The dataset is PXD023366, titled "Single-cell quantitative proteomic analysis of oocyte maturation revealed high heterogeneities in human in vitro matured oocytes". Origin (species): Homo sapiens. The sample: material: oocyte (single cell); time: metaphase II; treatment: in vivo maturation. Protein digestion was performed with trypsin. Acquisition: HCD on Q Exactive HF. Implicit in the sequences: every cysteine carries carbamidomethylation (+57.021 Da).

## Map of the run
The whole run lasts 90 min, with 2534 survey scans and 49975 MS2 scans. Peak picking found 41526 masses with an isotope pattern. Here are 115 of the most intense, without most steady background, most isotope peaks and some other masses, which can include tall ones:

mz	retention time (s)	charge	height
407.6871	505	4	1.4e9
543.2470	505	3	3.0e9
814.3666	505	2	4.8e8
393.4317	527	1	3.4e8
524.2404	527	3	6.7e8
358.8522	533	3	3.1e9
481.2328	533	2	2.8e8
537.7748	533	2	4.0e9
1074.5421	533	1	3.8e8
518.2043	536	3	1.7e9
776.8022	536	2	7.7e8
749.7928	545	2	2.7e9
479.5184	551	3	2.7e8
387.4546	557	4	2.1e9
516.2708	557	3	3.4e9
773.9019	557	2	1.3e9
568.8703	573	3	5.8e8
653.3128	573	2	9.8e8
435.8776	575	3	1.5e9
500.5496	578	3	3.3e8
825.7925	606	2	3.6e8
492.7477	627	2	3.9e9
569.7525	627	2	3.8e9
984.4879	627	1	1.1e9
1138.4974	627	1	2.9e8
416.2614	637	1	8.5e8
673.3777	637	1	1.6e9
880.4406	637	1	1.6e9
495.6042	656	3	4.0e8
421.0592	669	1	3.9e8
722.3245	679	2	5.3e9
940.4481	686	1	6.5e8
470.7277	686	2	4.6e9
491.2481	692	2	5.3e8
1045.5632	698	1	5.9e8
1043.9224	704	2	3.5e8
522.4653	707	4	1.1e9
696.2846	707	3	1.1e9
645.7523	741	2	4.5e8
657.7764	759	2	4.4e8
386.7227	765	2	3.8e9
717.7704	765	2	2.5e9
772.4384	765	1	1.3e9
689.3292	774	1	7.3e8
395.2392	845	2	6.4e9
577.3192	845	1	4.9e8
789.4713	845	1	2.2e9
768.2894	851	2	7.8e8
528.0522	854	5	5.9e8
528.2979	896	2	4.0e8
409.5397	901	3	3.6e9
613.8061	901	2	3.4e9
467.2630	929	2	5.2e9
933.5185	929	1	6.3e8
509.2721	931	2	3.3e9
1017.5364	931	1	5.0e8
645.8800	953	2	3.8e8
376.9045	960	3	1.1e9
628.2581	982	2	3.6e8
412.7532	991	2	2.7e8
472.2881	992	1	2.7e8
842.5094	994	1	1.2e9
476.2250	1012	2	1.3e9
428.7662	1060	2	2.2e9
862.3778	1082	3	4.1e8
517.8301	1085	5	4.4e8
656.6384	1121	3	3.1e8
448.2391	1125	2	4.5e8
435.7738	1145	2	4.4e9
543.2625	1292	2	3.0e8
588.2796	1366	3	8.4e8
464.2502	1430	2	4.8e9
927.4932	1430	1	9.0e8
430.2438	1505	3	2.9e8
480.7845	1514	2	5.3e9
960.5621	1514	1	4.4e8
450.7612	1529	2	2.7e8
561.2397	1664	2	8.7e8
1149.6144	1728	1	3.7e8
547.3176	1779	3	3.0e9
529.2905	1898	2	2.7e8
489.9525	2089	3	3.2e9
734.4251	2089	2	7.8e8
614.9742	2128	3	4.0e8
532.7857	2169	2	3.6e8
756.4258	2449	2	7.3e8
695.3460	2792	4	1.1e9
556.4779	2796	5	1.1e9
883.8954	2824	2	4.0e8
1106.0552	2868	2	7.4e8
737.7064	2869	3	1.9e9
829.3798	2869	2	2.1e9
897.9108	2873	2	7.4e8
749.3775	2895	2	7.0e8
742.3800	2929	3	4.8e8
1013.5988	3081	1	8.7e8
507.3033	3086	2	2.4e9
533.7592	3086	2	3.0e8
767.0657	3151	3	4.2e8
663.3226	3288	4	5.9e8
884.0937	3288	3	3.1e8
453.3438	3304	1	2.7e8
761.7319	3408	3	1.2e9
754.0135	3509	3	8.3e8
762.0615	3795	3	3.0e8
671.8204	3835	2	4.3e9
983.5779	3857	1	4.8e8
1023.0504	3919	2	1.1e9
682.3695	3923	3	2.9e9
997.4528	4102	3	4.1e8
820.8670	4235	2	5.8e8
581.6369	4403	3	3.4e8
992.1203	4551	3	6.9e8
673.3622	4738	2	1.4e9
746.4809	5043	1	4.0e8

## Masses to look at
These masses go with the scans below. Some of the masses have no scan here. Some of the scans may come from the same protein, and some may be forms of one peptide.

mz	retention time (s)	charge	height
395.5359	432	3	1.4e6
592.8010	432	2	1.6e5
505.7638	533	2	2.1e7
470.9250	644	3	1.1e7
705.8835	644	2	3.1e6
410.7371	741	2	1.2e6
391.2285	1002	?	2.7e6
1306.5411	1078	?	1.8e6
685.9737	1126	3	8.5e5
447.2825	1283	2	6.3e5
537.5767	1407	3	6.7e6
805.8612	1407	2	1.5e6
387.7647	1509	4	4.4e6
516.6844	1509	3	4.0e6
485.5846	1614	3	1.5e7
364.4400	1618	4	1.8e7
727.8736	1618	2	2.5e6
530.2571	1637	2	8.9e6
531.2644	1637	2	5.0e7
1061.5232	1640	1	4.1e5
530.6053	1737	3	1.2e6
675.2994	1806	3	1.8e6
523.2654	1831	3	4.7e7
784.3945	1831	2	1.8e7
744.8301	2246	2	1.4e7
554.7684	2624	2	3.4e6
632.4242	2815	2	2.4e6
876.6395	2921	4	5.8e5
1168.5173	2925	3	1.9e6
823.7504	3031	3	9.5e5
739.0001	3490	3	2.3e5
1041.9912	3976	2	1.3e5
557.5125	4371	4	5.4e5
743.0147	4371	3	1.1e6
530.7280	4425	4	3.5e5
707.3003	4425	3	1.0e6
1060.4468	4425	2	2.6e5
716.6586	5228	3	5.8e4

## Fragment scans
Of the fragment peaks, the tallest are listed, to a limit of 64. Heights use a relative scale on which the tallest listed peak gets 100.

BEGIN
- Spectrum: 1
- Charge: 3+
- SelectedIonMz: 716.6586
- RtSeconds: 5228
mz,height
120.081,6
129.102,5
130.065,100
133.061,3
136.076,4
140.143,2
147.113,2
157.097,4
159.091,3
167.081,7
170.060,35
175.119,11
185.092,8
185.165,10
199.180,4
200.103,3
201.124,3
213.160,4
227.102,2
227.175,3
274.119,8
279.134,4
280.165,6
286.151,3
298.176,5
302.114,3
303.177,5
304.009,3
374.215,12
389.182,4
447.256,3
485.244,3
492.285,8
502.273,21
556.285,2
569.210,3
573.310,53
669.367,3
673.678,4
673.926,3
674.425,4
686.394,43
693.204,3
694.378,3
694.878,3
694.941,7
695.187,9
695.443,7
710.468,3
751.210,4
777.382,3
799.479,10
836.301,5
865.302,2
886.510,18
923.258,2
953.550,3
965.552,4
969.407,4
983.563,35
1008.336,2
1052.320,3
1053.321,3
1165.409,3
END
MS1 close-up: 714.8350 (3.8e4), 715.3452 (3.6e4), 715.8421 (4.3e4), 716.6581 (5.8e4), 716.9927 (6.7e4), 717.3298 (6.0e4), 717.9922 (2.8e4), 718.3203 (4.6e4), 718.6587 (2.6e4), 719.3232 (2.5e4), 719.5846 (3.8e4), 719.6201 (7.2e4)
Explained peaks: y1+ +R (175.119) | y2+ +Q (303.177) | y3+ +A (374.215) | y4+ +Q (502.273) | y5+ +A (573.310) | y6+ +L (686.394) | y7+ +I (799.479) | y8+ +S (886.510) | y9+ +P (983.563) | y9++ (492.285) | b2+ +DW (302.114) | b8+ (1052.320) | b9+ +I (1165.409) | y2-NH3+ (286.151) | y4-NH3+ (485.244) | y5-NH3+ (556.285) | y6-NH3+ (669.367) | y9-H2O+ (965.552) | a2+ (274.119) | PS-CO internal (157.097) | PS-H2O internal (167.081) | PS internal (185.092) | IL-CO internal (199.180) | AQ internal (200.103) | SI internal (201.124) | IL internal (227.175) | IPS-H2O internal (280.165) | IPS internal (298.176) | PE(fe)LQDD internal (751.210) | W immonium (159.091) | b8+ M+1 (1053.321)
Possible sequences:
#1 DWPELQDDIPSILAQAQR with an iron(III) ion in place of three protons (+52.911 Da); the site is not settled - 90%

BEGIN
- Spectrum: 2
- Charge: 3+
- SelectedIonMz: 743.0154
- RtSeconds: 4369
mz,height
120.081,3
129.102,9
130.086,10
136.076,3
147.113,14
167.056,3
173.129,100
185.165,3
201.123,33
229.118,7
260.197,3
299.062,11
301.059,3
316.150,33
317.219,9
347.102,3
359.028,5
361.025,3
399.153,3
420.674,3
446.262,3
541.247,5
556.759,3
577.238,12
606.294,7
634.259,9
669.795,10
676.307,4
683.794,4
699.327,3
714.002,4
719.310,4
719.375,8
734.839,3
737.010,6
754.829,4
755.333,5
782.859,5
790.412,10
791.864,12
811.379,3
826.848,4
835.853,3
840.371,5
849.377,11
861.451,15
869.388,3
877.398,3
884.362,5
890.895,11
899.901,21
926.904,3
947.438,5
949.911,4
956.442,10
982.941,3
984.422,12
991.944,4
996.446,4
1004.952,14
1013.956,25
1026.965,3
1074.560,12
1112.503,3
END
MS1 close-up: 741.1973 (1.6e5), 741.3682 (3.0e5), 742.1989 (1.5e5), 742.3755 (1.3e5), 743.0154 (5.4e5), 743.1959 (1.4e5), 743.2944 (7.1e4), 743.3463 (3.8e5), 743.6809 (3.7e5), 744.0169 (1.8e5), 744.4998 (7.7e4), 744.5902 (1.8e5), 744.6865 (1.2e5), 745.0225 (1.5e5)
Explained peaks: y1+ +K (147.113) | y2+ +L (260.197) | y3+ +G (317.219) | y4+ +E (446.262) | y5+ +C (606.294) | y6+ +L (719.375) | y7+ +A (790.412) | y8+ +A (861.451) | y11+ +GGV (1074.560) | y14++ +LGD(k) (699.327) | y15++ +A (734.839) | y16++ +N (791.864) | y17++ +D (849.377) | y18++ +T (899.901) | y19++ +L (956.442) | y20++ +D (1013.956) | y20+++ (676.307) | y21+++ +L (714.002) | b2+ +SL (201.123) | b3+ +D (316.150) | y1-H2O+ (129.102) | y1-NH3+ (130.086) | y16-H2O++ (782.859) | y17-H2O++ (840.371) | y18-H2O++ (890.895) | y19-H2O++ (947.438) | y20-H2O++ (1004.952) | a2+ (173.129) | prec-H2O+++ (737.010) | LD internal (229.118) | CEG internal (347.102)
Possible sequences:
#1 SLDLTDNALGDGGVAALCEGLK plus a potassium ion in place of a proton (+37.956 Da), site not determined - 90%

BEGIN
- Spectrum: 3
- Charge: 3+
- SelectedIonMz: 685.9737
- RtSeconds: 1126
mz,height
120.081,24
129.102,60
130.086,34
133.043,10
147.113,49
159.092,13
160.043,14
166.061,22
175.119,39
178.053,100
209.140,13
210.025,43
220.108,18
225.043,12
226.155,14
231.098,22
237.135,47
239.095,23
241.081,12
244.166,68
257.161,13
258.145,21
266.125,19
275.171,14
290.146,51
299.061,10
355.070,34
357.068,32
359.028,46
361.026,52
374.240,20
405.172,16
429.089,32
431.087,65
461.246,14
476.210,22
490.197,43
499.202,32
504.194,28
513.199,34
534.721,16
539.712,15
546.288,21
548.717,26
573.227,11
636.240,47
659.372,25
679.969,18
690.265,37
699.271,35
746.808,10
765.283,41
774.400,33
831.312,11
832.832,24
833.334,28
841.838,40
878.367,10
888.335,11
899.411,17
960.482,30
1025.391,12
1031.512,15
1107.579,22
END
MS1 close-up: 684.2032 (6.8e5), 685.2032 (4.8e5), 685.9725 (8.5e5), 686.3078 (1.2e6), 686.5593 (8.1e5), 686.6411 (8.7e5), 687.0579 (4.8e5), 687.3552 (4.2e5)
Explained peaks: y1+ +K (147.113) | y2+ +Q (275.171) | y3+ +V (374.240) | y5+ +GD (546.288) | y6+ +I (659.372) | y7+ +D (774.400) | y8+ +W (960.482) | y9+ +A (1031.512) | y16++ (899.411) | b7+ (831.312) | b8+ +G (888.335) | b9+ +H (1025.391) | b9++ (513.199) | b10++ +A (548.717) | b12++ +WD (699.271) | b15++ +IGD (841.838) | y1-H2O+ (129.102) | y1-NH3+ (130.086) | y2-H2O+ (257.161) | y2-NH3+ (258.145) | b2-H2O+ (241.081) | b9-H2O++ (504.194) | b10-H2O++ (539.712) | b12-H2O++ (690.265) | b13-H2O++ (746.808) | b15-H2O++ (832.832) | a2+ (231.098) | prec-H2O+++ (679.969) | GHA internal (266.125) | W immonium (159.092) | b15-H2O++ M+1 (833.334)
Possible sequences:
#1 EEGEDRDGHAWDIGDVQK - 99%

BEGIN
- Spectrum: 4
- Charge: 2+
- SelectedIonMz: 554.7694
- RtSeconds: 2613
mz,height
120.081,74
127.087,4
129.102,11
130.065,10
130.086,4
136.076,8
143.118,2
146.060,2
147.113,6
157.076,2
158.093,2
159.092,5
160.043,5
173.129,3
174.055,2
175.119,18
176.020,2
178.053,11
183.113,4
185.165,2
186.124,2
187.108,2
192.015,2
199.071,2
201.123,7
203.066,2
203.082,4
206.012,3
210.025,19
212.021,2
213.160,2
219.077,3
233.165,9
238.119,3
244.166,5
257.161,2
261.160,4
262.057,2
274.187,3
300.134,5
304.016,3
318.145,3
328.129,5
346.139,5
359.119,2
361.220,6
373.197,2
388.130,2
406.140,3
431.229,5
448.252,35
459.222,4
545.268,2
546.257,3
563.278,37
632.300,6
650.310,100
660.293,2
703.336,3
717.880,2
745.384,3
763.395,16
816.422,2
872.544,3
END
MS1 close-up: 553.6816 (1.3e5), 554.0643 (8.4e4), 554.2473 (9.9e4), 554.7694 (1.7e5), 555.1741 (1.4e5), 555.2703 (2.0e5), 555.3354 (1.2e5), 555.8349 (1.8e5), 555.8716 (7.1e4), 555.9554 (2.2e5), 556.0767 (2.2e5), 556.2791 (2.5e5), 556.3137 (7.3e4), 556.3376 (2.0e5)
Explained peaks: y1+ +R (175.119) | y2+ +V (274.187) | y3+ +S (361.220) | y4+ +S (448.252) | y5+ +D (563.278) | y6+ +S (650.310) | y7+ +L (763.395) | b2+ +(pyro)-QS (199.071) | b3+ +F (346.139) | b4+ +L (459.222) | b5+ +S (546.257) | y1-NH3+ (158.093) | y2-NH3+ (257.161) | y4-NH3+ (431.229) | y5-H2O+ (545.268) | y6-H2O+ (632.300) | y7-H2O+ (745.384) | y7-H2O++ (373.197) | b3-H2O+ (328.129) | a3+ (318.145) | LS-CO internal (173.129) | LS-H2O internal (183.113) | SV internal (187.108) | LS internal (201.123) | SD internal (203.066) | FL-CO internal (233.165) | FL internal (261.160) | F immonium (120.081)
Possible sequences:
#1 (pyro)-QSFLSDSSVR - 99%

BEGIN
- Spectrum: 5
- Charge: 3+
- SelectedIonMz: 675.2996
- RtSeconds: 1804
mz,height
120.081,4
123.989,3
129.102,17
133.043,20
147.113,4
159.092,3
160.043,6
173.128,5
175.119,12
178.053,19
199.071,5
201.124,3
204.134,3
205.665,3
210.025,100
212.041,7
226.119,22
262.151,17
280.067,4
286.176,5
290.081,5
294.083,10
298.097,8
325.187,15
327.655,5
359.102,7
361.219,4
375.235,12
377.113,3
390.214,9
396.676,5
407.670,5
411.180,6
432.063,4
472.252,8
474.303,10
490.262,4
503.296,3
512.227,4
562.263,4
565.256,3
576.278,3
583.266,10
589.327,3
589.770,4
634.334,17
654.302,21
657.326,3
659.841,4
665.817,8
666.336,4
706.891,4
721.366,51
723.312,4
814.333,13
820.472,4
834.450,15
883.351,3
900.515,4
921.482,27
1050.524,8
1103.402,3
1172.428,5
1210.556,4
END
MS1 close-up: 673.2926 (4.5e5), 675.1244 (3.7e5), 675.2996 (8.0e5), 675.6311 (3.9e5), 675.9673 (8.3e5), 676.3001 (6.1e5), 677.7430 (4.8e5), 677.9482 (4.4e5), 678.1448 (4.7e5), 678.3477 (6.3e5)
Explained peaks: y1+ +R (175.119) | y2+ +S (262.151) | y3+ +I (375.235) | y4+ +V (474.303) | y5+ +C (634.334) | y6+ +S (721.366) | y7+ +L (834.450) | y8+ +S (921.482) | y9+ +E (1050.524) | y10+ +C (1210.556) | b2+ +CH (298.097) | b3+ +L (411.180) | b4+ +T (512.227) | b5+ +A (583.266) | b6+ +A (654.302) | b6++ (327.655) | b7+ +C (814.333) | b7++ (407.670) | b9+ +CE (1103.402) | b5-H2O+ (565.256) | b10-H2O+ (1172.428) | a1+ (133.043) | SL-CO internal (173.128) | SL internal (201.124) | LTA internal (286.176) | CE internal (290.081) | CES-H2O internal (359.102) | CES internal (377.113)
Possible sequences:
#1 CHLTAACCESLSCVISR - 99%

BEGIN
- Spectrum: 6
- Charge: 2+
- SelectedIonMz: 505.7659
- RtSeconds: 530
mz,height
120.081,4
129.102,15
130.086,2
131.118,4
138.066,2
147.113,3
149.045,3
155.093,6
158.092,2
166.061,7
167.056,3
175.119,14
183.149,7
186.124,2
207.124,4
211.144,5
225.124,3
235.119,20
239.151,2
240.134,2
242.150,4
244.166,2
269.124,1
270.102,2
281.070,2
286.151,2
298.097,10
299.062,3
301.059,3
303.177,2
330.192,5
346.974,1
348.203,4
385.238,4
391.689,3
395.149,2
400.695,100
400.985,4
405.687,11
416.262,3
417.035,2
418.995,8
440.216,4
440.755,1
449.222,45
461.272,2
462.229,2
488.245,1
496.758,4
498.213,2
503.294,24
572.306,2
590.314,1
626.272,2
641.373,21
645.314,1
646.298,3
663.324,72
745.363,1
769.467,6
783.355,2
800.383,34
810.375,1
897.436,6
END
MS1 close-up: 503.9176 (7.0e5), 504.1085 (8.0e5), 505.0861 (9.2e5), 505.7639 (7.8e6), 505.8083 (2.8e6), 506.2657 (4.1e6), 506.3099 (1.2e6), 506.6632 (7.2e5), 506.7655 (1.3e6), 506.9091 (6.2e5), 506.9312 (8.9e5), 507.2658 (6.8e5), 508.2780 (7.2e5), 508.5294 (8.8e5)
Explained peaks: y1+ +R (175.119) | y2+ +Q (303.177) | y3+ +L (416.262) | y4+ +S (503.294) | y5+ +C (663.324) | y6+ +H (800.383) | y6++ (400.695) | y7+ +P (897.436) | y7++ (449.222) | b2+ +LP (211.144) | b3+ +H (348.203) | y1-NH3+ (158.092) | y2-NH3+ (286.151) | y5-H2O+ (645.314) | y5-NH3+ (646.298) | y6-NH3+ (783.355) | y6-H2O++ (391.689) | y7-H2O++ (440.216) | b3-H2O+ (330.192) | a2+ (183.149) | prec-H2O++ (496.758) | PH-CO internal (207.124) | PH internal (235.119) | LQ internal (242.150) | HC-CO internal (270.102) | HC internal (298.097) | PHC internal (395.149) | HCSL internal (498.213)
Possible sequences:
#1 LPHCSLQR - 99%

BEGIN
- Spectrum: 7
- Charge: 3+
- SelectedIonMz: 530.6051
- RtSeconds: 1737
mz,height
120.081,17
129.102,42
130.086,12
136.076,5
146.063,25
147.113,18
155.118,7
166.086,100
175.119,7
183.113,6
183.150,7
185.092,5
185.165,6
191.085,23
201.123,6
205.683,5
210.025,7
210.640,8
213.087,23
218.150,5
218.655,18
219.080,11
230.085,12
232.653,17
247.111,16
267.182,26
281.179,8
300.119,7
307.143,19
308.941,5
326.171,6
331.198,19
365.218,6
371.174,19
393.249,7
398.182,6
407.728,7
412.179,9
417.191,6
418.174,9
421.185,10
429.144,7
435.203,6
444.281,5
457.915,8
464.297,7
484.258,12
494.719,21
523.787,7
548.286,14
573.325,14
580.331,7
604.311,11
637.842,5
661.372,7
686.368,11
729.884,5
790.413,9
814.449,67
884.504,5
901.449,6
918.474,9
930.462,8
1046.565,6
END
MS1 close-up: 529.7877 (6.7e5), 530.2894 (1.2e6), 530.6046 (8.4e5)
Explained peaks: y1+ +K (147.113) | y2+ +C (307.143) | y3+ +Q (435.203) | y4+ +L (548.286) | y5+ +L (661.372) | y6+ +E (790.413) | y7+ +Q (918.474) | y8+ +K (1046.565) | y8++ (523.787) | y9++ +I (580.331) | y10++ +D (637.842) | y11++ +P (686.368) | y11+++ (457.915) | y12++ +S (729.884) | b2+ +MS (219.080) | y1-H2O+ (129.102) | y1-NH3+ (130.086) | y3-H2O+ (417.191) | y3-NH3+ (418.174) | y7-NH3+ (901.449) | a2+ (191.085) | SPD internal (300.119) | PDI internal (326.171)
Possible sequences:
#1 MSPDIKQELLQCK - 99%
Probably co-isolated: LPRPPPPEMPESLK (3+, m/z 529.96): b4+ (464.297) | y5+ (573.325) | b8+ (884.504) | y8+ (930.462)

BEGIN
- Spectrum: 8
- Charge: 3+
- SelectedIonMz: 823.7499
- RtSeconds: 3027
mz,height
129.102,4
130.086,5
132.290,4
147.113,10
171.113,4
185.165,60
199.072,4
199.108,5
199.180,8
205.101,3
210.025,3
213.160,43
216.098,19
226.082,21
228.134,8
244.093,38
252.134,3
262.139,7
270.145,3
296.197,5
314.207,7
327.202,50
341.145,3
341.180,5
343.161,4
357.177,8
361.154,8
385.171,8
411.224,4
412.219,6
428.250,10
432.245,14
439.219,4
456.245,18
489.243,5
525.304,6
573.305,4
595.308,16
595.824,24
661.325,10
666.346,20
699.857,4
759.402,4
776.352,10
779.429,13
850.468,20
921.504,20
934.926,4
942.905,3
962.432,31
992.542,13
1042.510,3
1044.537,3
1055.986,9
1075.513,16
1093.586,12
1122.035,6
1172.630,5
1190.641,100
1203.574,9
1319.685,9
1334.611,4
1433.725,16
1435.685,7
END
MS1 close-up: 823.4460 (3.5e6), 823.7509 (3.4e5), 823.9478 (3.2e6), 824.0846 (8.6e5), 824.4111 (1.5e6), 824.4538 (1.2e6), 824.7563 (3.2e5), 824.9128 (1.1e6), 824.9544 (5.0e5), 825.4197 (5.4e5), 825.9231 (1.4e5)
Explained peaks: y1+ +K (147.113) | y18++ (1122.035) | b15++ (934.926) | b17++ +LE (1055.986) | y1-H2O+ (129.102) | y1-NH3+ (130.086) | a2+ (199.180)
Possible sequences:
#1 LLCEVMREPSCHLQDLELVK - 60%
Probably co-isolated: VINEPTAAALAYGLDK (2+, m/z 823.44): b2+ (213.160) | y2+ (262.139) | b3+ (327.202) | y4+ (432.245) | b4+ (456.245) | y5+ (595.308) | y6+ (666.346) | y7+ (779.429) | y8+ (850.468) | y9+ (921.504) | y10+ (992.542) | y11+ (1093.586) | y12+ (1190.641) | y13+ (1319.685) | y14+ (1433.725)

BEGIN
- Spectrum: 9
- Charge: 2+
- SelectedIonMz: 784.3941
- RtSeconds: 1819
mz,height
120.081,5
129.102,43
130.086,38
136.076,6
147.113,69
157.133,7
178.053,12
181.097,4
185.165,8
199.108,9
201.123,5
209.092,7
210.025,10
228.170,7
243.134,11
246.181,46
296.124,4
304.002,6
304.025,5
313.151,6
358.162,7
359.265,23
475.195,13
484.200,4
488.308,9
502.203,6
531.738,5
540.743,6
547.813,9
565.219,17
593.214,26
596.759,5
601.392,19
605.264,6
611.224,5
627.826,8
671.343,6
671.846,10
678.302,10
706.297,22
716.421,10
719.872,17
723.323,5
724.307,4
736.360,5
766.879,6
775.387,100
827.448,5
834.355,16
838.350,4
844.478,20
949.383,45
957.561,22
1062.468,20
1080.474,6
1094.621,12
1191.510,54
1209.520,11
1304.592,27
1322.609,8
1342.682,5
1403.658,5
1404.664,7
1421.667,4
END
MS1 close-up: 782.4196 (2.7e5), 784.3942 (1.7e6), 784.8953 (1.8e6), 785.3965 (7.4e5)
Explained peaks: y1+ +K (147.113) | y2+ +V (246.181) | y3+ +L (359.265) | y4+ +E (488.308) | y5+ +L (601.392) | y6+ +D (716.421) | y7+ +Q (844.478) | y8+ +L (957.561) | y9+ +H (1094.621) | y9++ (547.813) | y10++ +C (627.826) | y11++ +S (671.343) | y12++ +P (719.872) | b5+ (611.224) | b6+ +L (724.307) | b8++ +QD (484.200) | b9+ +L (1080.474) | b9++ (540.743) | b10+ +E (1209.520) | b10++ (605.264) | b11+ +L (1322.609) | b12+ +V (1421.667) | y1-H2O+ (129.102) | y1-NH3+ (130.086) | y2-H2O+ (228.170) | y7-NH3+ (827.448) | b2-H2O+ (209.092) | b3-H2O+ (296.124) | b5-H2O+ (593.214) | b6-H2O+ (706.297) | b7-H2O+ (834.355) | b8-H2O+ (949.383) | b8-H2O++ (475.195) | b9-H2O+ (1062.468) | b9-H2O++ (531.738) | b10-H2O+ (1191.510) | b11-H2O+ (1304.592) | b12-H2O+ (1403.658) | a2+ (199.108) | prec-H2O++ (775.387) | LE internal (243.134) | DLE internal (358.162) | PSCHLQ internal (723.323) | y11++ M+1 (671.846) | b12-H2O+ M+1 (1404.664)
Possible sequences:
#1 EPSCHLQDLELVK - 99%

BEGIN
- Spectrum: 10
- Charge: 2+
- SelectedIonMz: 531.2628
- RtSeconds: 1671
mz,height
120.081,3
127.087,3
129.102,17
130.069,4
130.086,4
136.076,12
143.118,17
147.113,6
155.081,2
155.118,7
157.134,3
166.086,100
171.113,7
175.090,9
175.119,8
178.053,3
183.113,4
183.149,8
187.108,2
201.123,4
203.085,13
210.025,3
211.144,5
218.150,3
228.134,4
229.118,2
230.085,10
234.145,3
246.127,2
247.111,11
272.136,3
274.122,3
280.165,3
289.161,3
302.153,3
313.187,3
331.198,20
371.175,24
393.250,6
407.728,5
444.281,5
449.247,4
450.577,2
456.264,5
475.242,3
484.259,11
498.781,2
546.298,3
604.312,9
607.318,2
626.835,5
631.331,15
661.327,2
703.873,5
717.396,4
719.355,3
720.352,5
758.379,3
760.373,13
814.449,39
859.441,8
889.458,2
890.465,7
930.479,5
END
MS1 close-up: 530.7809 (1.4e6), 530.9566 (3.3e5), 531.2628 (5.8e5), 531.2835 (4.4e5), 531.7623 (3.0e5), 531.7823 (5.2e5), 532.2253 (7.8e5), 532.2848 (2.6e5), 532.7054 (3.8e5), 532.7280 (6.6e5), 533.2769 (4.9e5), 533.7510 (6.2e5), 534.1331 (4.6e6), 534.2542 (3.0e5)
Explained peaks: y1+ +R (175.119) | y2+ +N (289.161) | y3+ +W (475.242) | y5+ +GV (631.331) | y6+ +E (760.373) | y7+ +V (859.441) | y8+ +A (930.479) | b2+ +MA (203.085) | b3+ +V (302.153) | y2-NH3+ (272.136) | a2+ (175.090)
Possible sequences:
#1 MAVEGVWNR - 99%

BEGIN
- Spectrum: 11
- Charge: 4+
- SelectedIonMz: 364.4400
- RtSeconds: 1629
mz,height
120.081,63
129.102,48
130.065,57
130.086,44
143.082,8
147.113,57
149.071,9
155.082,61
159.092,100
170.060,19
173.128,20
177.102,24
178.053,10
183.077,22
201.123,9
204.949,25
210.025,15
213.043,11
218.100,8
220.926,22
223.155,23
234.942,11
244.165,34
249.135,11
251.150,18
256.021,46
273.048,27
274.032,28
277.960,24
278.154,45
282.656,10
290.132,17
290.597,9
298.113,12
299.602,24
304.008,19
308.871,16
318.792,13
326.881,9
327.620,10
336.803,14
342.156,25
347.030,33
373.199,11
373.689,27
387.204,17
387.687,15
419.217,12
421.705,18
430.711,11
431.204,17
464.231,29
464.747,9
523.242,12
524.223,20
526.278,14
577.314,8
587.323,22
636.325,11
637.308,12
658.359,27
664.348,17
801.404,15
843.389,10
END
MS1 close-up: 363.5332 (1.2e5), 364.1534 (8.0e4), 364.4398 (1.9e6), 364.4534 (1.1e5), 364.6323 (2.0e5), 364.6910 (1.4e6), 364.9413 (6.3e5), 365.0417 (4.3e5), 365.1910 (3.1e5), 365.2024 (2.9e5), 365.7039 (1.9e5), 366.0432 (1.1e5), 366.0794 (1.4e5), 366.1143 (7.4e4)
Explained peaks: y1+ +K (147.113) | y2+ +M (278.154) | y3+ +W (464.231) | y4+ +L (577.314) | y5+ +S (664.348) | y6+ +H (801.404) | y8++ +HI (526.278) | y10+++ +GF (419.217) | y1-H2O+ (129.102) | y1-NH3+ (130.086) | b2-NH3+ (183.077) | b5-H2O+ (523.242) | b5-NH3+ (524.223) | b6-H2O+ (636.325) | b6-NH3+ (637.308) | b7-NH3++ (387.687) | b8-H2O++ (430.711) | b8-NH3++ (431.204) | GFH internal (342.156) | SLW internal (387.204) | F immonium (120.081) | W immonium (159.092)
Possible sequences:
#1 QAGFHIHSLWMK - 99%

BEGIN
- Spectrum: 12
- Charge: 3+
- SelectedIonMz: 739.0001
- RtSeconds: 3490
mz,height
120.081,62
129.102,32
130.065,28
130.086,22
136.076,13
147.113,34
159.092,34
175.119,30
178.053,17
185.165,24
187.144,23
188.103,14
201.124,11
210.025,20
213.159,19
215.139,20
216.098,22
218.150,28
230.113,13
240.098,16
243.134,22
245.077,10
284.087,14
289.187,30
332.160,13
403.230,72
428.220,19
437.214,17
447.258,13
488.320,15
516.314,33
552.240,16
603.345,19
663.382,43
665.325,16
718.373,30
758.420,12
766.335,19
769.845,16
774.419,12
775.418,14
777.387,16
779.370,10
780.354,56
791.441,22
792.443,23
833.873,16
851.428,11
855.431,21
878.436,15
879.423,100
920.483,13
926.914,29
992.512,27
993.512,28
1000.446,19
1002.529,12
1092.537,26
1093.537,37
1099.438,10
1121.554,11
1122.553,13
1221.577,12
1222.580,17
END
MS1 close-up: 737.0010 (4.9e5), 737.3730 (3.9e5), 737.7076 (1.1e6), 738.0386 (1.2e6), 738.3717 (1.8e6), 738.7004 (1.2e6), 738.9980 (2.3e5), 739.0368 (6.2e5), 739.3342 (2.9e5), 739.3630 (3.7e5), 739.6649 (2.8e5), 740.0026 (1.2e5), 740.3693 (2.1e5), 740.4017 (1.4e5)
Explained peaks: y1+ +R (175.119) | y4+ +VTL (488.320) | y5+ +D (603.345) | y6+ +D (718.373) | y7+ +H (855.431) | y7++ (428.220) | y13++ (769.845) | y14++ +Q (833.873) | y15++ +W (926.914) | y16++ +F (1000.446) | b2+ +NT (216.098) | b9+ (1099.438) | a2+ (188.103) | F immonium (120.081) | W immonium (159.092)
Possible sequences:
#1 NTFWQGDIDNFHDDVTLR plus a sodium ion in place of a proton (+21.982 Da), site not determined - 90%

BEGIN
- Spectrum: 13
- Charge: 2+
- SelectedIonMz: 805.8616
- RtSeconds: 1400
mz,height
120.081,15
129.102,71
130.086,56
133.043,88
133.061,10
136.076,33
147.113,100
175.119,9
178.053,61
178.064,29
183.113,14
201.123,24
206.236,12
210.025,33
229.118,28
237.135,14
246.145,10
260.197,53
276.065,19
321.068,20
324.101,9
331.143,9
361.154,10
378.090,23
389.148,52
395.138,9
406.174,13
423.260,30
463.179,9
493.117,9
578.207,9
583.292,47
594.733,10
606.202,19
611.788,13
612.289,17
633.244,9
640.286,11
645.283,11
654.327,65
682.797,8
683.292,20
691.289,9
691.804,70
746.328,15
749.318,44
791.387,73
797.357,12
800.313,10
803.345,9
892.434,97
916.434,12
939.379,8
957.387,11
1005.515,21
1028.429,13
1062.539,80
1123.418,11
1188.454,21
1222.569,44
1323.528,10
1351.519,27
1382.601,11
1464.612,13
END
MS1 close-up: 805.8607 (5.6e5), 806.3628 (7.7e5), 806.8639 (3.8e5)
Explained peaks: y1+ +K (147.113) | y2+ +L (260.197) | y3+ +Y (423.260) | y4+ +C (583.292) | y5+ +A (654.327) | y6+ +H (791.387) | y7+ +T (892.434) | y8+ +L (1005.515) | y9+ +G (1062.539) | y10+ +C (1222.569) | y10++ (611.788) | y11+ +C (1382.601) | y11++ (691.804) | y12++ +D (749.318) | b2+ +LD (229.118) | b3+ +C (389.148) | b5+ +CG (606.202) | b8+ +LTH (957.387) | b9+ +A (1028.429) | b10+ +C (1188.454) | b10++ (594.733) | b11+ +Y (1351.519) | b12+ +L (1464.612) | y1-H2O+ (129.102) | y1-NH3+ (130.086) | y11-H2O++ (682.797) | y11-NH3++ (683.292) | b8-H2O+ (939.379) | a2+ (201.123) | a3+ (361.154) | a5+ (578.207) | a11+ (1323.528) | DC internal (276.065) | CC internal (321.068) | CY internal (324.101) | CGL internal (331.143) | CCG internal (378.090) | ACY internal (395.138) | DCCG internal (493.117) | C(cam) immonium (133.043) | Y immonium (136.076) | y10++ M+1 (612.289)
Possible sequences:
#1 LDCCGLTHACYLK - 99%

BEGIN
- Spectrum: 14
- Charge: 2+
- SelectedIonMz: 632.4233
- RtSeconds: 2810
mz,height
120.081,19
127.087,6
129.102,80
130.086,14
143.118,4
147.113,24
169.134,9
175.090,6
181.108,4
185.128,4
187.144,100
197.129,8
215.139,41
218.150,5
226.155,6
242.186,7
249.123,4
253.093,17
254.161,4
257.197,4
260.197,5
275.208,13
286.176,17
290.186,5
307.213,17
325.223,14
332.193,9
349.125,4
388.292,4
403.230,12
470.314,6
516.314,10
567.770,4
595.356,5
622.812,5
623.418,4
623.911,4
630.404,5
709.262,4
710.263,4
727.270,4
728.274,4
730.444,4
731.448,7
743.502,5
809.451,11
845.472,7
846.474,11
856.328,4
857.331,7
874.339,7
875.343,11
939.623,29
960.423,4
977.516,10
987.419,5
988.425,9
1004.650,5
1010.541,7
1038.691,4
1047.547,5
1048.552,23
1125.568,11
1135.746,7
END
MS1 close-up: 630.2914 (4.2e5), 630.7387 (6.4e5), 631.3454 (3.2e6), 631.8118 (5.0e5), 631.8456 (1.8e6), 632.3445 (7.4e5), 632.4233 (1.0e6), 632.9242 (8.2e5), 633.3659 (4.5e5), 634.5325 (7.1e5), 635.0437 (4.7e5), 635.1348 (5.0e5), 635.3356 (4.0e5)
Explained peaks: y1+ +K (147.113) | y2+ +L (260.197) | y7+ (743.502) | y9+ +PV (939.623) | y9++ (470.314) | y10+ +V (1038.691) | y11+ +P (1135.746) | b2+ +KP (226.155) | b3+ +V (325.223) | b10+ (1004.650) | y1-H2O+ (129.102) | y1-NH3+ (130.086) | y2-H2O+ (242.186) | b3-H2O+ (307.213) | prec-H2O++ (623.418) | prec-NH3++ (623.911)
Possible sequences:
#1 KPVPVLLGSLLK - 99%
Probably co-isolated: TLAMDTILANAK (2+, m/z 631.34): b2+ (215.139) | y2+ (218.150) | b3+ (286.176) | y3+ (332.193) | y4+ (403.230) | y5+ (516.314) | y7+ (730.444) | y8+ (845.472) | y10+ (1047.547)

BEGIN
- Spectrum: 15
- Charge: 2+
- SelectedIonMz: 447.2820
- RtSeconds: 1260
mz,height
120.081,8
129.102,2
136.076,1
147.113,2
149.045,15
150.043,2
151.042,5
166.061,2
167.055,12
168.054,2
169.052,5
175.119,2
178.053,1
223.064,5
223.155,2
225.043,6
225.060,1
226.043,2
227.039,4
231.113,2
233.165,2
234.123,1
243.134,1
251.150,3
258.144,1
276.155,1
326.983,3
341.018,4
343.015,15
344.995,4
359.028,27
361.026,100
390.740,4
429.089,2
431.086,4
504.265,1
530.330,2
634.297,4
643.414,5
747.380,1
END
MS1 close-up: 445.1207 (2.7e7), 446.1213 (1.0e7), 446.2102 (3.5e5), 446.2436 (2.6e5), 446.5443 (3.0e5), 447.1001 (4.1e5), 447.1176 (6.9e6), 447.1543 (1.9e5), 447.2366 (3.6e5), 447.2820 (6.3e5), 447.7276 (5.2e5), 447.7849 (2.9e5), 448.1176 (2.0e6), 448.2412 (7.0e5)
Explained peaks: y1+ +R (175.119) | y4+ +LLE (530.330) | y5+ +L (643.414) | y6++ +H (390.740) | b2+ +IH (251.150) | a2+ (223.155)
Possible sequences:
#1 IHLLLER - 70%

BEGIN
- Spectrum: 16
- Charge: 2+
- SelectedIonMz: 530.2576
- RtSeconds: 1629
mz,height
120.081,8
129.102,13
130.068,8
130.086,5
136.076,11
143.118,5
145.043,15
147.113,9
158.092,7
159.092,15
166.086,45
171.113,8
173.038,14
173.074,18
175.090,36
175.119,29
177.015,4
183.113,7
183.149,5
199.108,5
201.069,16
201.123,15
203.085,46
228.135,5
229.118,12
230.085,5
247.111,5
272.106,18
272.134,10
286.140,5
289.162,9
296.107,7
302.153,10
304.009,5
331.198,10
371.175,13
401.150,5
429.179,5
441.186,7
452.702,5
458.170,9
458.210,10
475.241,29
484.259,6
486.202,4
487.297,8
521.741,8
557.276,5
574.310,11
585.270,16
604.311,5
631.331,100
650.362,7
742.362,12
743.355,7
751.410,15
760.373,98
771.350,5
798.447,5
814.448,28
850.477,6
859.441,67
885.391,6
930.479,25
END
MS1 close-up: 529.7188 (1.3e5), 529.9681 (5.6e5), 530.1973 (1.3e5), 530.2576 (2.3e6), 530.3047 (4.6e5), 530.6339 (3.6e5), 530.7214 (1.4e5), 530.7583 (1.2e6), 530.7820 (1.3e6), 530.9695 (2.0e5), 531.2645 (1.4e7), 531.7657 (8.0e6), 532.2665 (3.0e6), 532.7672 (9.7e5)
Explained peaks: nothing assigned
Possible sequences: unknown

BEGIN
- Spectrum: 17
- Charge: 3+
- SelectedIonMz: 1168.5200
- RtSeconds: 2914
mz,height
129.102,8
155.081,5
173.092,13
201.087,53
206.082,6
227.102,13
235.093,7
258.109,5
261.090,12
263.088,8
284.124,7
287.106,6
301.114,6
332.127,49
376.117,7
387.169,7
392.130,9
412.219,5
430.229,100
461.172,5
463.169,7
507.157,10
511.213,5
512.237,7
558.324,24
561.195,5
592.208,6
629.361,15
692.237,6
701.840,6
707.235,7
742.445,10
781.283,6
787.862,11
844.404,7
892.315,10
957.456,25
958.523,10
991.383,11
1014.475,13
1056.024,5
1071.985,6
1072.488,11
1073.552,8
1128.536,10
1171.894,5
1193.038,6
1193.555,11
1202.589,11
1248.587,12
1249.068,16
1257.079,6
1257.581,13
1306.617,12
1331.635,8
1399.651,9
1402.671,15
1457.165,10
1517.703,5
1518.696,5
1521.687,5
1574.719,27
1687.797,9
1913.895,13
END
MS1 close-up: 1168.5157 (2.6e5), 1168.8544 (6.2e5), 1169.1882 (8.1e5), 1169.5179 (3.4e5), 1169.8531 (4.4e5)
Explained peaks: y4+ (430.229) | y5+ +K (558.324) | y6+ +A (629.361) | y7+ +L (742.445) | y9+ +SE (958.523) | y10+ +D (1073.552) | y11+ +E (1202.589) | y12+ +E (1331.635) | y13+ +A (1402.671) | y13++ (701.840) | y14+ +D (1517.703) | y15+ +G (1574.719) | y15++ (787.862) | y16+ +L (1687.797) | y16++ (844.404) | y18+ +PE (1913.895) | y18++ (957.456) | y19++ +N (1014.475) | y20++ +D (1071.985) | y21++ +I (1128.536) | y22++ +E (1193.038) | y23++ +Q (1257.079) | y24++ +V (1306.617) | b2+ +AE (201.087) | b3+ +M (332.127) | b4+ +M (463.169) | b5+ +E (592.208) | b6+ +D (707.235) | b8+ +GQ (892.315) | b9+ +V (991.383) | y1-H2O+ (129.102) | y4-H2O+ (412.219) | a2+ (173.092) | PG internal (155.081) | PE internal (227.102) | MM-CO internal (235.093) | QE internal (258.109) | EM internal (261.090) | MM internal (263.088) | PGE internal (284.124) | DGQ internal (301.114) | MED internal (376.117) | EMM internal (392.130) | MMED internal (507.157) | PELGD internal (512.237) | y20++ M+1 (1072.488) | y23++ M+1 (1257.581) | y14+ M+1 (1518.696)
Possible sequences:
#1 AEMMEDGQVQEIDNPELGDAEEDSELAKPGEK - 99%

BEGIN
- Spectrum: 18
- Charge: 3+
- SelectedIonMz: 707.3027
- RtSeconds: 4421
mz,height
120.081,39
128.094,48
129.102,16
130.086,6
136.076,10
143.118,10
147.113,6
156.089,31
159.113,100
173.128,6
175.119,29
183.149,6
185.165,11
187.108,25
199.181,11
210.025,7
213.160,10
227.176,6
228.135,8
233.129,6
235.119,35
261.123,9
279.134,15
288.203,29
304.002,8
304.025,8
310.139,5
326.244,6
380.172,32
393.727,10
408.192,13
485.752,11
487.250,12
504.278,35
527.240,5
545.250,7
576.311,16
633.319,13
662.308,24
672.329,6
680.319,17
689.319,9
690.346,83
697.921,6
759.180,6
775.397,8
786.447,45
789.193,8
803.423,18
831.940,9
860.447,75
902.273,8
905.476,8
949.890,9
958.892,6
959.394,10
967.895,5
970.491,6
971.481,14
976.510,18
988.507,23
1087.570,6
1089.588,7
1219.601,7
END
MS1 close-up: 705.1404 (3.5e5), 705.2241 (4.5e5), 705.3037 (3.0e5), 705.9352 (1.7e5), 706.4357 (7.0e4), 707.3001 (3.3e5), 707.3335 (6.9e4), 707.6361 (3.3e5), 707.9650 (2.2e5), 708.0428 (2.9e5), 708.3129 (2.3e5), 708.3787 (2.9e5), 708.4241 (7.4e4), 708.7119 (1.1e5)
Explained peaks: y1+ +R (175.119) | y2+ +L (288.203) | y4+ +SE (504.278) | y5+ +E (633.319) | y6+ +G (690.346) | y7+ +L (803.423) | y8+ +G (860.447) | y9+ +Q (988.507) | y10+ +V (1087.570) | b2+ +SV (187.108) | b7+ (789.193) | b8+ +L (902.273) | y4-NH3+ (487.250) | y6-H2O+ (672.329) | y9-H2O+ (970.491) | y9-NH3+ (971.481) | y9-H2O++ (485.752) | a2+ (159.113) | VQ internal (228.135) | F immonium (120.081)
Possible sequences:
#1 SVFDGDDLMVQGLGESELR plus an iron(III) ion in place of three protons (+52.911 Da), site not determined - 90%

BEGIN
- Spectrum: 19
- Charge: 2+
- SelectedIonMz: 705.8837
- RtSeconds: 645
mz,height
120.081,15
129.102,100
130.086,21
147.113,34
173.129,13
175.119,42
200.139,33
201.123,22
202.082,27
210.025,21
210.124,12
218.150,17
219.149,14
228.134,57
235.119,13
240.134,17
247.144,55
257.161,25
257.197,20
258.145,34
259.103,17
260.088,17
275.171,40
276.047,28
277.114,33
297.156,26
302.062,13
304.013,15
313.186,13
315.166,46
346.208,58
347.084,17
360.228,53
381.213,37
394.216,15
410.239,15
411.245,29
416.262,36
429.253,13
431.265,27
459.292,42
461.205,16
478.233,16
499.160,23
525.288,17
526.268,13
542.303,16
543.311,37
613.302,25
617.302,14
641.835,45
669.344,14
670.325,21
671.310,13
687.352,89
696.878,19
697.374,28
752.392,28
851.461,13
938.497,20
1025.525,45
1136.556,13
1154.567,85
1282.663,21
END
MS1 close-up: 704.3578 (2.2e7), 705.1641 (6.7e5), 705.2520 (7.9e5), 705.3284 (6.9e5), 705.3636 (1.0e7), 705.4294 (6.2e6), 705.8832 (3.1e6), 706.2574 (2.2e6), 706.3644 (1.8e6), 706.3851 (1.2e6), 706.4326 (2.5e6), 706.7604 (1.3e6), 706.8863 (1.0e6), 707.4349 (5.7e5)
Explained peaks: y1+ +R (175.119) | y6+ (752.392) | y7+ +V (851.461) | y8+ +S (938.497) | y9+ +S (1025.525) | y10+ +E (1154.567) | y11+ +K (1282.663) | y11++ (641.835) | b2+ +KK (257.197) | y10-H2O+ (1136.556) | prec-H2O++ (696.878) | prec-NH3++ (697.374) | F immonium (120.081)
Possible sequences:
#1 KKESSVTEFISR - 99%

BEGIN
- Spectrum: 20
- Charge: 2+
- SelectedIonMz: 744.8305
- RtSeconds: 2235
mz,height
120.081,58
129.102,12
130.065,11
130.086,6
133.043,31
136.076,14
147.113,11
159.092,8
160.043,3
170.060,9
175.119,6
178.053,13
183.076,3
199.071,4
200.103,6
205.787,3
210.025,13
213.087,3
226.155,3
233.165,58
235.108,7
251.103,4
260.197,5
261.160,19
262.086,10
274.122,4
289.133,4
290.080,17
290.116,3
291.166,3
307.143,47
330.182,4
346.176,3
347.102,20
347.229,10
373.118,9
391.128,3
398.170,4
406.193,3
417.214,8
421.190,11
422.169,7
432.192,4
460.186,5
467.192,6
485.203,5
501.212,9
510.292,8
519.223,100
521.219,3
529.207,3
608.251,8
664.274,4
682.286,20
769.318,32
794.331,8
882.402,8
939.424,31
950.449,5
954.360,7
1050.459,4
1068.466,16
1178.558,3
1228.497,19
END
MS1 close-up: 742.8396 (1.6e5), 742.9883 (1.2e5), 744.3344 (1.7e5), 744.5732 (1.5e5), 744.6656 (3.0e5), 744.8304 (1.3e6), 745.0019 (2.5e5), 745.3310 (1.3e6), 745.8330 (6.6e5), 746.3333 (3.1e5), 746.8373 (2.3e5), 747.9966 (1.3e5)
Explained peaks: y1+ +K (147.113) | y2+ +C (307.143) | y3+ +D (422.169) | y4+ +P (519.223) | y5+ +Y (682.286) | y6+ +S (769.318) | y7+ +L (882.402) | y8+ +G (939.424) | y9+ +E (1068.466) | y10+ +C (1228.497) | b2+ +FL (261.160) | b3+ +C (421.190) | y1-H2O+ (129.102) | y1-NH3+ (130.086) | y2-H2O+ (289.133) | y2-NH3+ (290.116) | y4-H2O+ (501.212) | y5-H2O+ (664.274) | y9-H2O+ (1050.459) | a2+ (233.165) | PD internal (213.087) | SY internal (251.103) | CE-CO internal (262.086) | LC internal (274.122) | CE internal (290.080) | CEG internal (347.102) | PDC internal (373.118) | LCEG internal (460.186) | F immonium (120.081) | C(cam) immonium (133.043) | Y immonium (136.076)
Possible sequences:
#1 FLCEGLSYPDCK - 99%

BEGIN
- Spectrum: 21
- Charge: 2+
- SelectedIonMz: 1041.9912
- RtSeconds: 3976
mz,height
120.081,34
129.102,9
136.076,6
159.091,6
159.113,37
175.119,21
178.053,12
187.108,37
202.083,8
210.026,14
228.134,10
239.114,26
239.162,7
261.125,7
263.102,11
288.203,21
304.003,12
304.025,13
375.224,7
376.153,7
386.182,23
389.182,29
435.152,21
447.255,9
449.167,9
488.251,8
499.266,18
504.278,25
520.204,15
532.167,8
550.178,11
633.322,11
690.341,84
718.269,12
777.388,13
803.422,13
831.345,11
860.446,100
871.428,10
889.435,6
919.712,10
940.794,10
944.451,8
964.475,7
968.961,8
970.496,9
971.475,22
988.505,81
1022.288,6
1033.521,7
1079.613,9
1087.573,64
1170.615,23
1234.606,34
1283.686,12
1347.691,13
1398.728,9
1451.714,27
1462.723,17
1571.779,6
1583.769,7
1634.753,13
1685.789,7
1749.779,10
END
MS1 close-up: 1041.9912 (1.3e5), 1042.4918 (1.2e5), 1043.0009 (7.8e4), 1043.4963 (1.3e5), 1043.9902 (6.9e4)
Compared with scan 18, the neutral mass is about 36.92 Da lighter. Shared peaks include scan 18's y2+, y4+, y5+, y6+, y7+, y8+, y9+ and y10+.
Explained peaks: y1+ +R (175.119) | y2+ +L (288.203) | y4+ +SE (504.278) | y5+ +E (633.322) | y6+ +G (690.341) | y7+ +L (803.422) | y8+ +G (860.446) | y9+ +Q (988.505) | y10+ +V (1087.573) | y11+ +M(ox) (1234.606) | y12+ +L (1347.691) | y13+ +D (1462.723) | y16+ +DGD (1749.779) | b2+ +SV (187.108) | y9-H2O+ (970.496) | y9-NH3+ (971.475) | y11-CH4SO+ (1170.615) | y12-CH4SO+ (1283.686) | y13-CH4SO+ (1398.728) | y16-CH4SO+ (1685.789) | b7-H2O+ (718.269) | b8-H2O+ (831.345) | a2+ (159.113) | VQ internal (228.134) | LM(ox) internal (261.125) | FD internal (263.102) | DLM(ox) internal (376.153) | FDGD internal (435.152) | LM(ox)VQ internal (488.251) | F immonium (120.081)
Possible sequences:
#1 SVFDGDDLM(ox)VQGLGESELR - 99%

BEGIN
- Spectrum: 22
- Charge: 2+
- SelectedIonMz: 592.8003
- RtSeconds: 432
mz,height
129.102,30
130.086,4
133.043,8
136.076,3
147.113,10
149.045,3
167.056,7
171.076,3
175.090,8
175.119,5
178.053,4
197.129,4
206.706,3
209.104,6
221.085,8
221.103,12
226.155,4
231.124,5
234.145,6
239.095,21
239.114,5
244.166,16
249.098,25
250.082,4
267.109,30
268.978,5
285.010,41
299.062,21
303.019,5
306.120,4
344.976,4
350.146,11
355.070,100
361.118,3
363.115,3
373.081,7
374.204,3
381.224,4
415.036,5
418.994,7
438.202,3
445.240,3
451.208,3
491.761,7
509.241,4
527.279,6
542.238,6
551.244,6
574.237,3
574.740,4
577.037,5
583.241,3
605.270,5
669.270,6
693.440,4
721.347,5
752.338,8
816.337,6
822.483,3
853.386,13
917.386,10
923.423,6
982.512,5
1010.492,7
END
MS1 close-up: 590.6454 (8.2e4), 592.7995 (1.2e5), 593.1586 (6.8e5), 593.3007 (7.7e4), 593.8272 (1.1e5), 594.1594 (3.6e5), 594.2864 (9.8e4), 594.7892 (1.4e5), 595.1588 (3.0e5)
Explained peaks: y1+ +K (147.113) | y2+ +P (244.166) | y3+ +H (381.224) | y6+ +ALK (693.440) | y7+ +E (822.483) | y8+ +C (982.512) | y8++ (491.761) | y9++ +A (527.279) | b3+ +MAC (363.115) | y1-H2O+ (129.102) | y1-NH3+ (130.086) | y2-H2O+ (226.155) | b8-H2O+ (923.423) | a2+ (175.090) | C(cam) immonium (133.043)
Possible sequences:
#1 MACEALKHPK - 90%

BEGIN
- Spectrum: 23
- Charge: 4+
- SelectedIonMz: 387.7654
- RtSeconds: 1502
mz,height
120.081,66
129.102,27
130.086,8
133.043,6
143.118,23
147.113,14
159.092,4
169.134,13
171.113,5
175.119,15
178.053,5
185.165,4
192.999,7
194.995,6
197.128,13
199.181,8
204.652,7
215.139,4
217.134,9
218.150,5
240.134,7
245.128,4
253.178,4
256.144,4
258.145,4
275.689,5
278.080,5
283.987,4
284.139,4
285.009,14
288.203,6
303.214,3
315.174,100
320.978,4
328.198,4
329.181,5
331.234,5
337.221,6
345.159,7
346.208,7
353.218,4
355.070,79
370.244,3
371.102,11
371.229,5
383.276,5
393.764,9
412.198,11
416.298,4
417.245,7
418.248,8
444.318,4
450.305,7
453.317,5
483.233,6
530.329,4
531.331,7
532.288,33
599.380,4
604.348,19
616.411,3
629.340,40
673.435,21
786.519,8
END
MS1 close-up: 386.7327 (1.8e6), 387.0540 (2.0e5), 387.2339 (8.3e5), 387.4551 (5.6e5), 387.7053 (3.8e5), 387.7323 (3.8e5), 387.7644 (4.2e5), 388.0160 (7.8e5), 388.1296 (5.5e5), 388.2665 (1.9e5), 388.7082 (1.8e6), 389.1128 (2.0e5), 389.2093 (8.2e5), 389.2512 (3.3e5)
Explained peaks: y1+ +R (175.119) | y2+ +K (303.214) | y3+ +L (416.298) | y5+ +SL (616.411) | y6+ +G (673.435) | y6++ (337.221) | y7+ +L (786.519) | y7++ (393.764) | y8++ +L (450.305) | b2++ +KK (129.102) | b4+ +PV (453.317) | b5++ +P (275.689)
Possible sequences:
#1 KKPVPVLLGSLLKR - 99%

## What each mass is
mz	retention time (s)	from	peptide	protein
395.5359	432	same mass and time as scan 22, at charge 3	MACEALKHPK	NLRP5
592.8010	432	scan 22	MACEALKHPK	NLRP5
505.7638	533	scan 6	LPHCSLQR	NLRP5
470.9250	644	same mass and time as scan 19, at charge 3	KKESSVTEFISR	NLRP5
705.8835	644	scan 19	KKESSVTEFISR	NLRP5
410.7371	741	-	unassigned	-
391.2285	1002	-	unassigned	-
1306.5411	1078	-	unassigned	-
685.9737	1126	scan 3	EEGEDRDGHAWDIGDVQK	NLRP7
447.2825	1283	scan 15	IHLLLER (uncertain)	NLRP5, if the peptide is right
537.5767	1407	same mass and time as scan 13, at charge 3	LDCCGLTHACYLK	NLRP5
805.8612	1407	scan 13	LDCCGLTHACYLK	NLRP5
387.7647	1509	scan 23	KKPVPVLLGSLLKR	NLRP7
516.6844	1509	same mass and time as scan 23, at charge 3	KKPVPVLLGSLLKR	NLRP7
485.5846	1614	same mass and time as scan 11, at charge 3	QAGFHIHSLWMK	NLRP5
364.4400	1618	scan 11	QAGFHIHSLWMK	NLRP5
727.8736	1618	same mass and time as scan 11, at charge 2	QAGFHIHSLWMK	NLRP5
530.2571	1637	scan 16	unassigned	-
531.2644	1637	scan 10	MAVEGVWNR	NLRP5
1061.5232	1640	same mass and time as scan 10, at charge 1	MAVEGVWNR	NLRP5
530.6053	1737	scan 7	MSPDIKQELLQCK	NLRP7
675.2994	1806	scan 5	CHLTAACCESLSCVISR	NLRP5
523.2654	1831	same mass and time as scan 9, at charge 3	EPSCHLQDLELVK	NLRP5
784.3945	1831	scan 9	EPSCHLQDLELVK	NLRP5
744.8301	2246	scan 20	FLCEGLSYPDCK	NLRP7
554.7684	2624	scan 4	(pyro)-QSFLSDSSVR	NLRP7
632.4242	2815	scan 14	KPVPVLLGSLLK	NLRP7
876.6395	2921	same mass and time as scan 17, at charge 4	AEMMEDGQVQEIDNPELGDAEEDSELAKPGEK	NLRP7
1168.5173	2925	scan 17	AEMMEDGQVQEIDNPELGDAEEDSELAKPGEK	NLRP7
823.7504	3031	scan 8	LLCEVMREPSCHLQDLELVK (uncertain)	NLRP5, if the peptide is right
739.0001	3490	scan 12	NTFWQGDIDNFHDDVTLR and a sodium ion in place of a proton (+21.982 Da), position not fixed by the fragments	NLRP7
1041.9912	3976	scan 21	SVFDGDDLM(ox)VQGLGESELR	NLRP5
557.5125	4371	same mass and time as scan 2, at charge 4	SLDLTDNALGDGGVAALCEGLK plus a potassium ion in place of a proton (+37.956 Da), site not determined	NLRP5
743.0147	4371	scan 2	SLDLTDNALGDGGVAALCEGLK and a potassium ion in place of a proton (+37.956 Da), position not fixed by the fragments	NLRP5
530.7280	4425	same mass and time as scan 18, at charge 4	SVFDGDDLMVQGLGESELR with an iron(III) ion in place of three protons (+52.911 Da); the site is not settled	NLRP5
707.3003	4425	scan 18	SVFDGDDLMVQGLGESELR plus an iron(III) ion in place of three protons (+52.911 Da), site not determined	NLRP5
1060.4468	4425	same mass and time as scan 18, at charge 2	SVFDGDDLMVQGLGESELR plus an iron(III) ion in place of three protons (+52.911 Da), site not determined	NLRP5
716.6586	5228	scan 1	DWPELQDDIPSILAQAQR with an iron(III) ion in place of three protons (+52.911 Da); the site is not settled	NLRP7

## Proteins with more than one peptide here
- Scans 1, 3, 4, 7, 12, 14, 17, 20 and 23: 9 peptides of NACHT, LRR and PYD domains-containing protein 7 (NLRP7, Q8WX94). These scans cover residues 89-120, 136-153, 230-247, 276-289, 485-502, 542-554, 684-693 and 865-876 of its 980 residues.
- Scans 2, 5, 6, 9, 10, 11, 13, 18, 19, 21 and 22: 10 peptides of NACHT, LRR and PYD domains-containing protein 5 (NLRP5, P59047). These scans cover residues 327-338, 534-542, 544-562, 623-634, 856-865, 873-885, 977-984, 1034-1063 and 1069-1090 of its 1200 residues. Scans 8 and 15 may belong here too.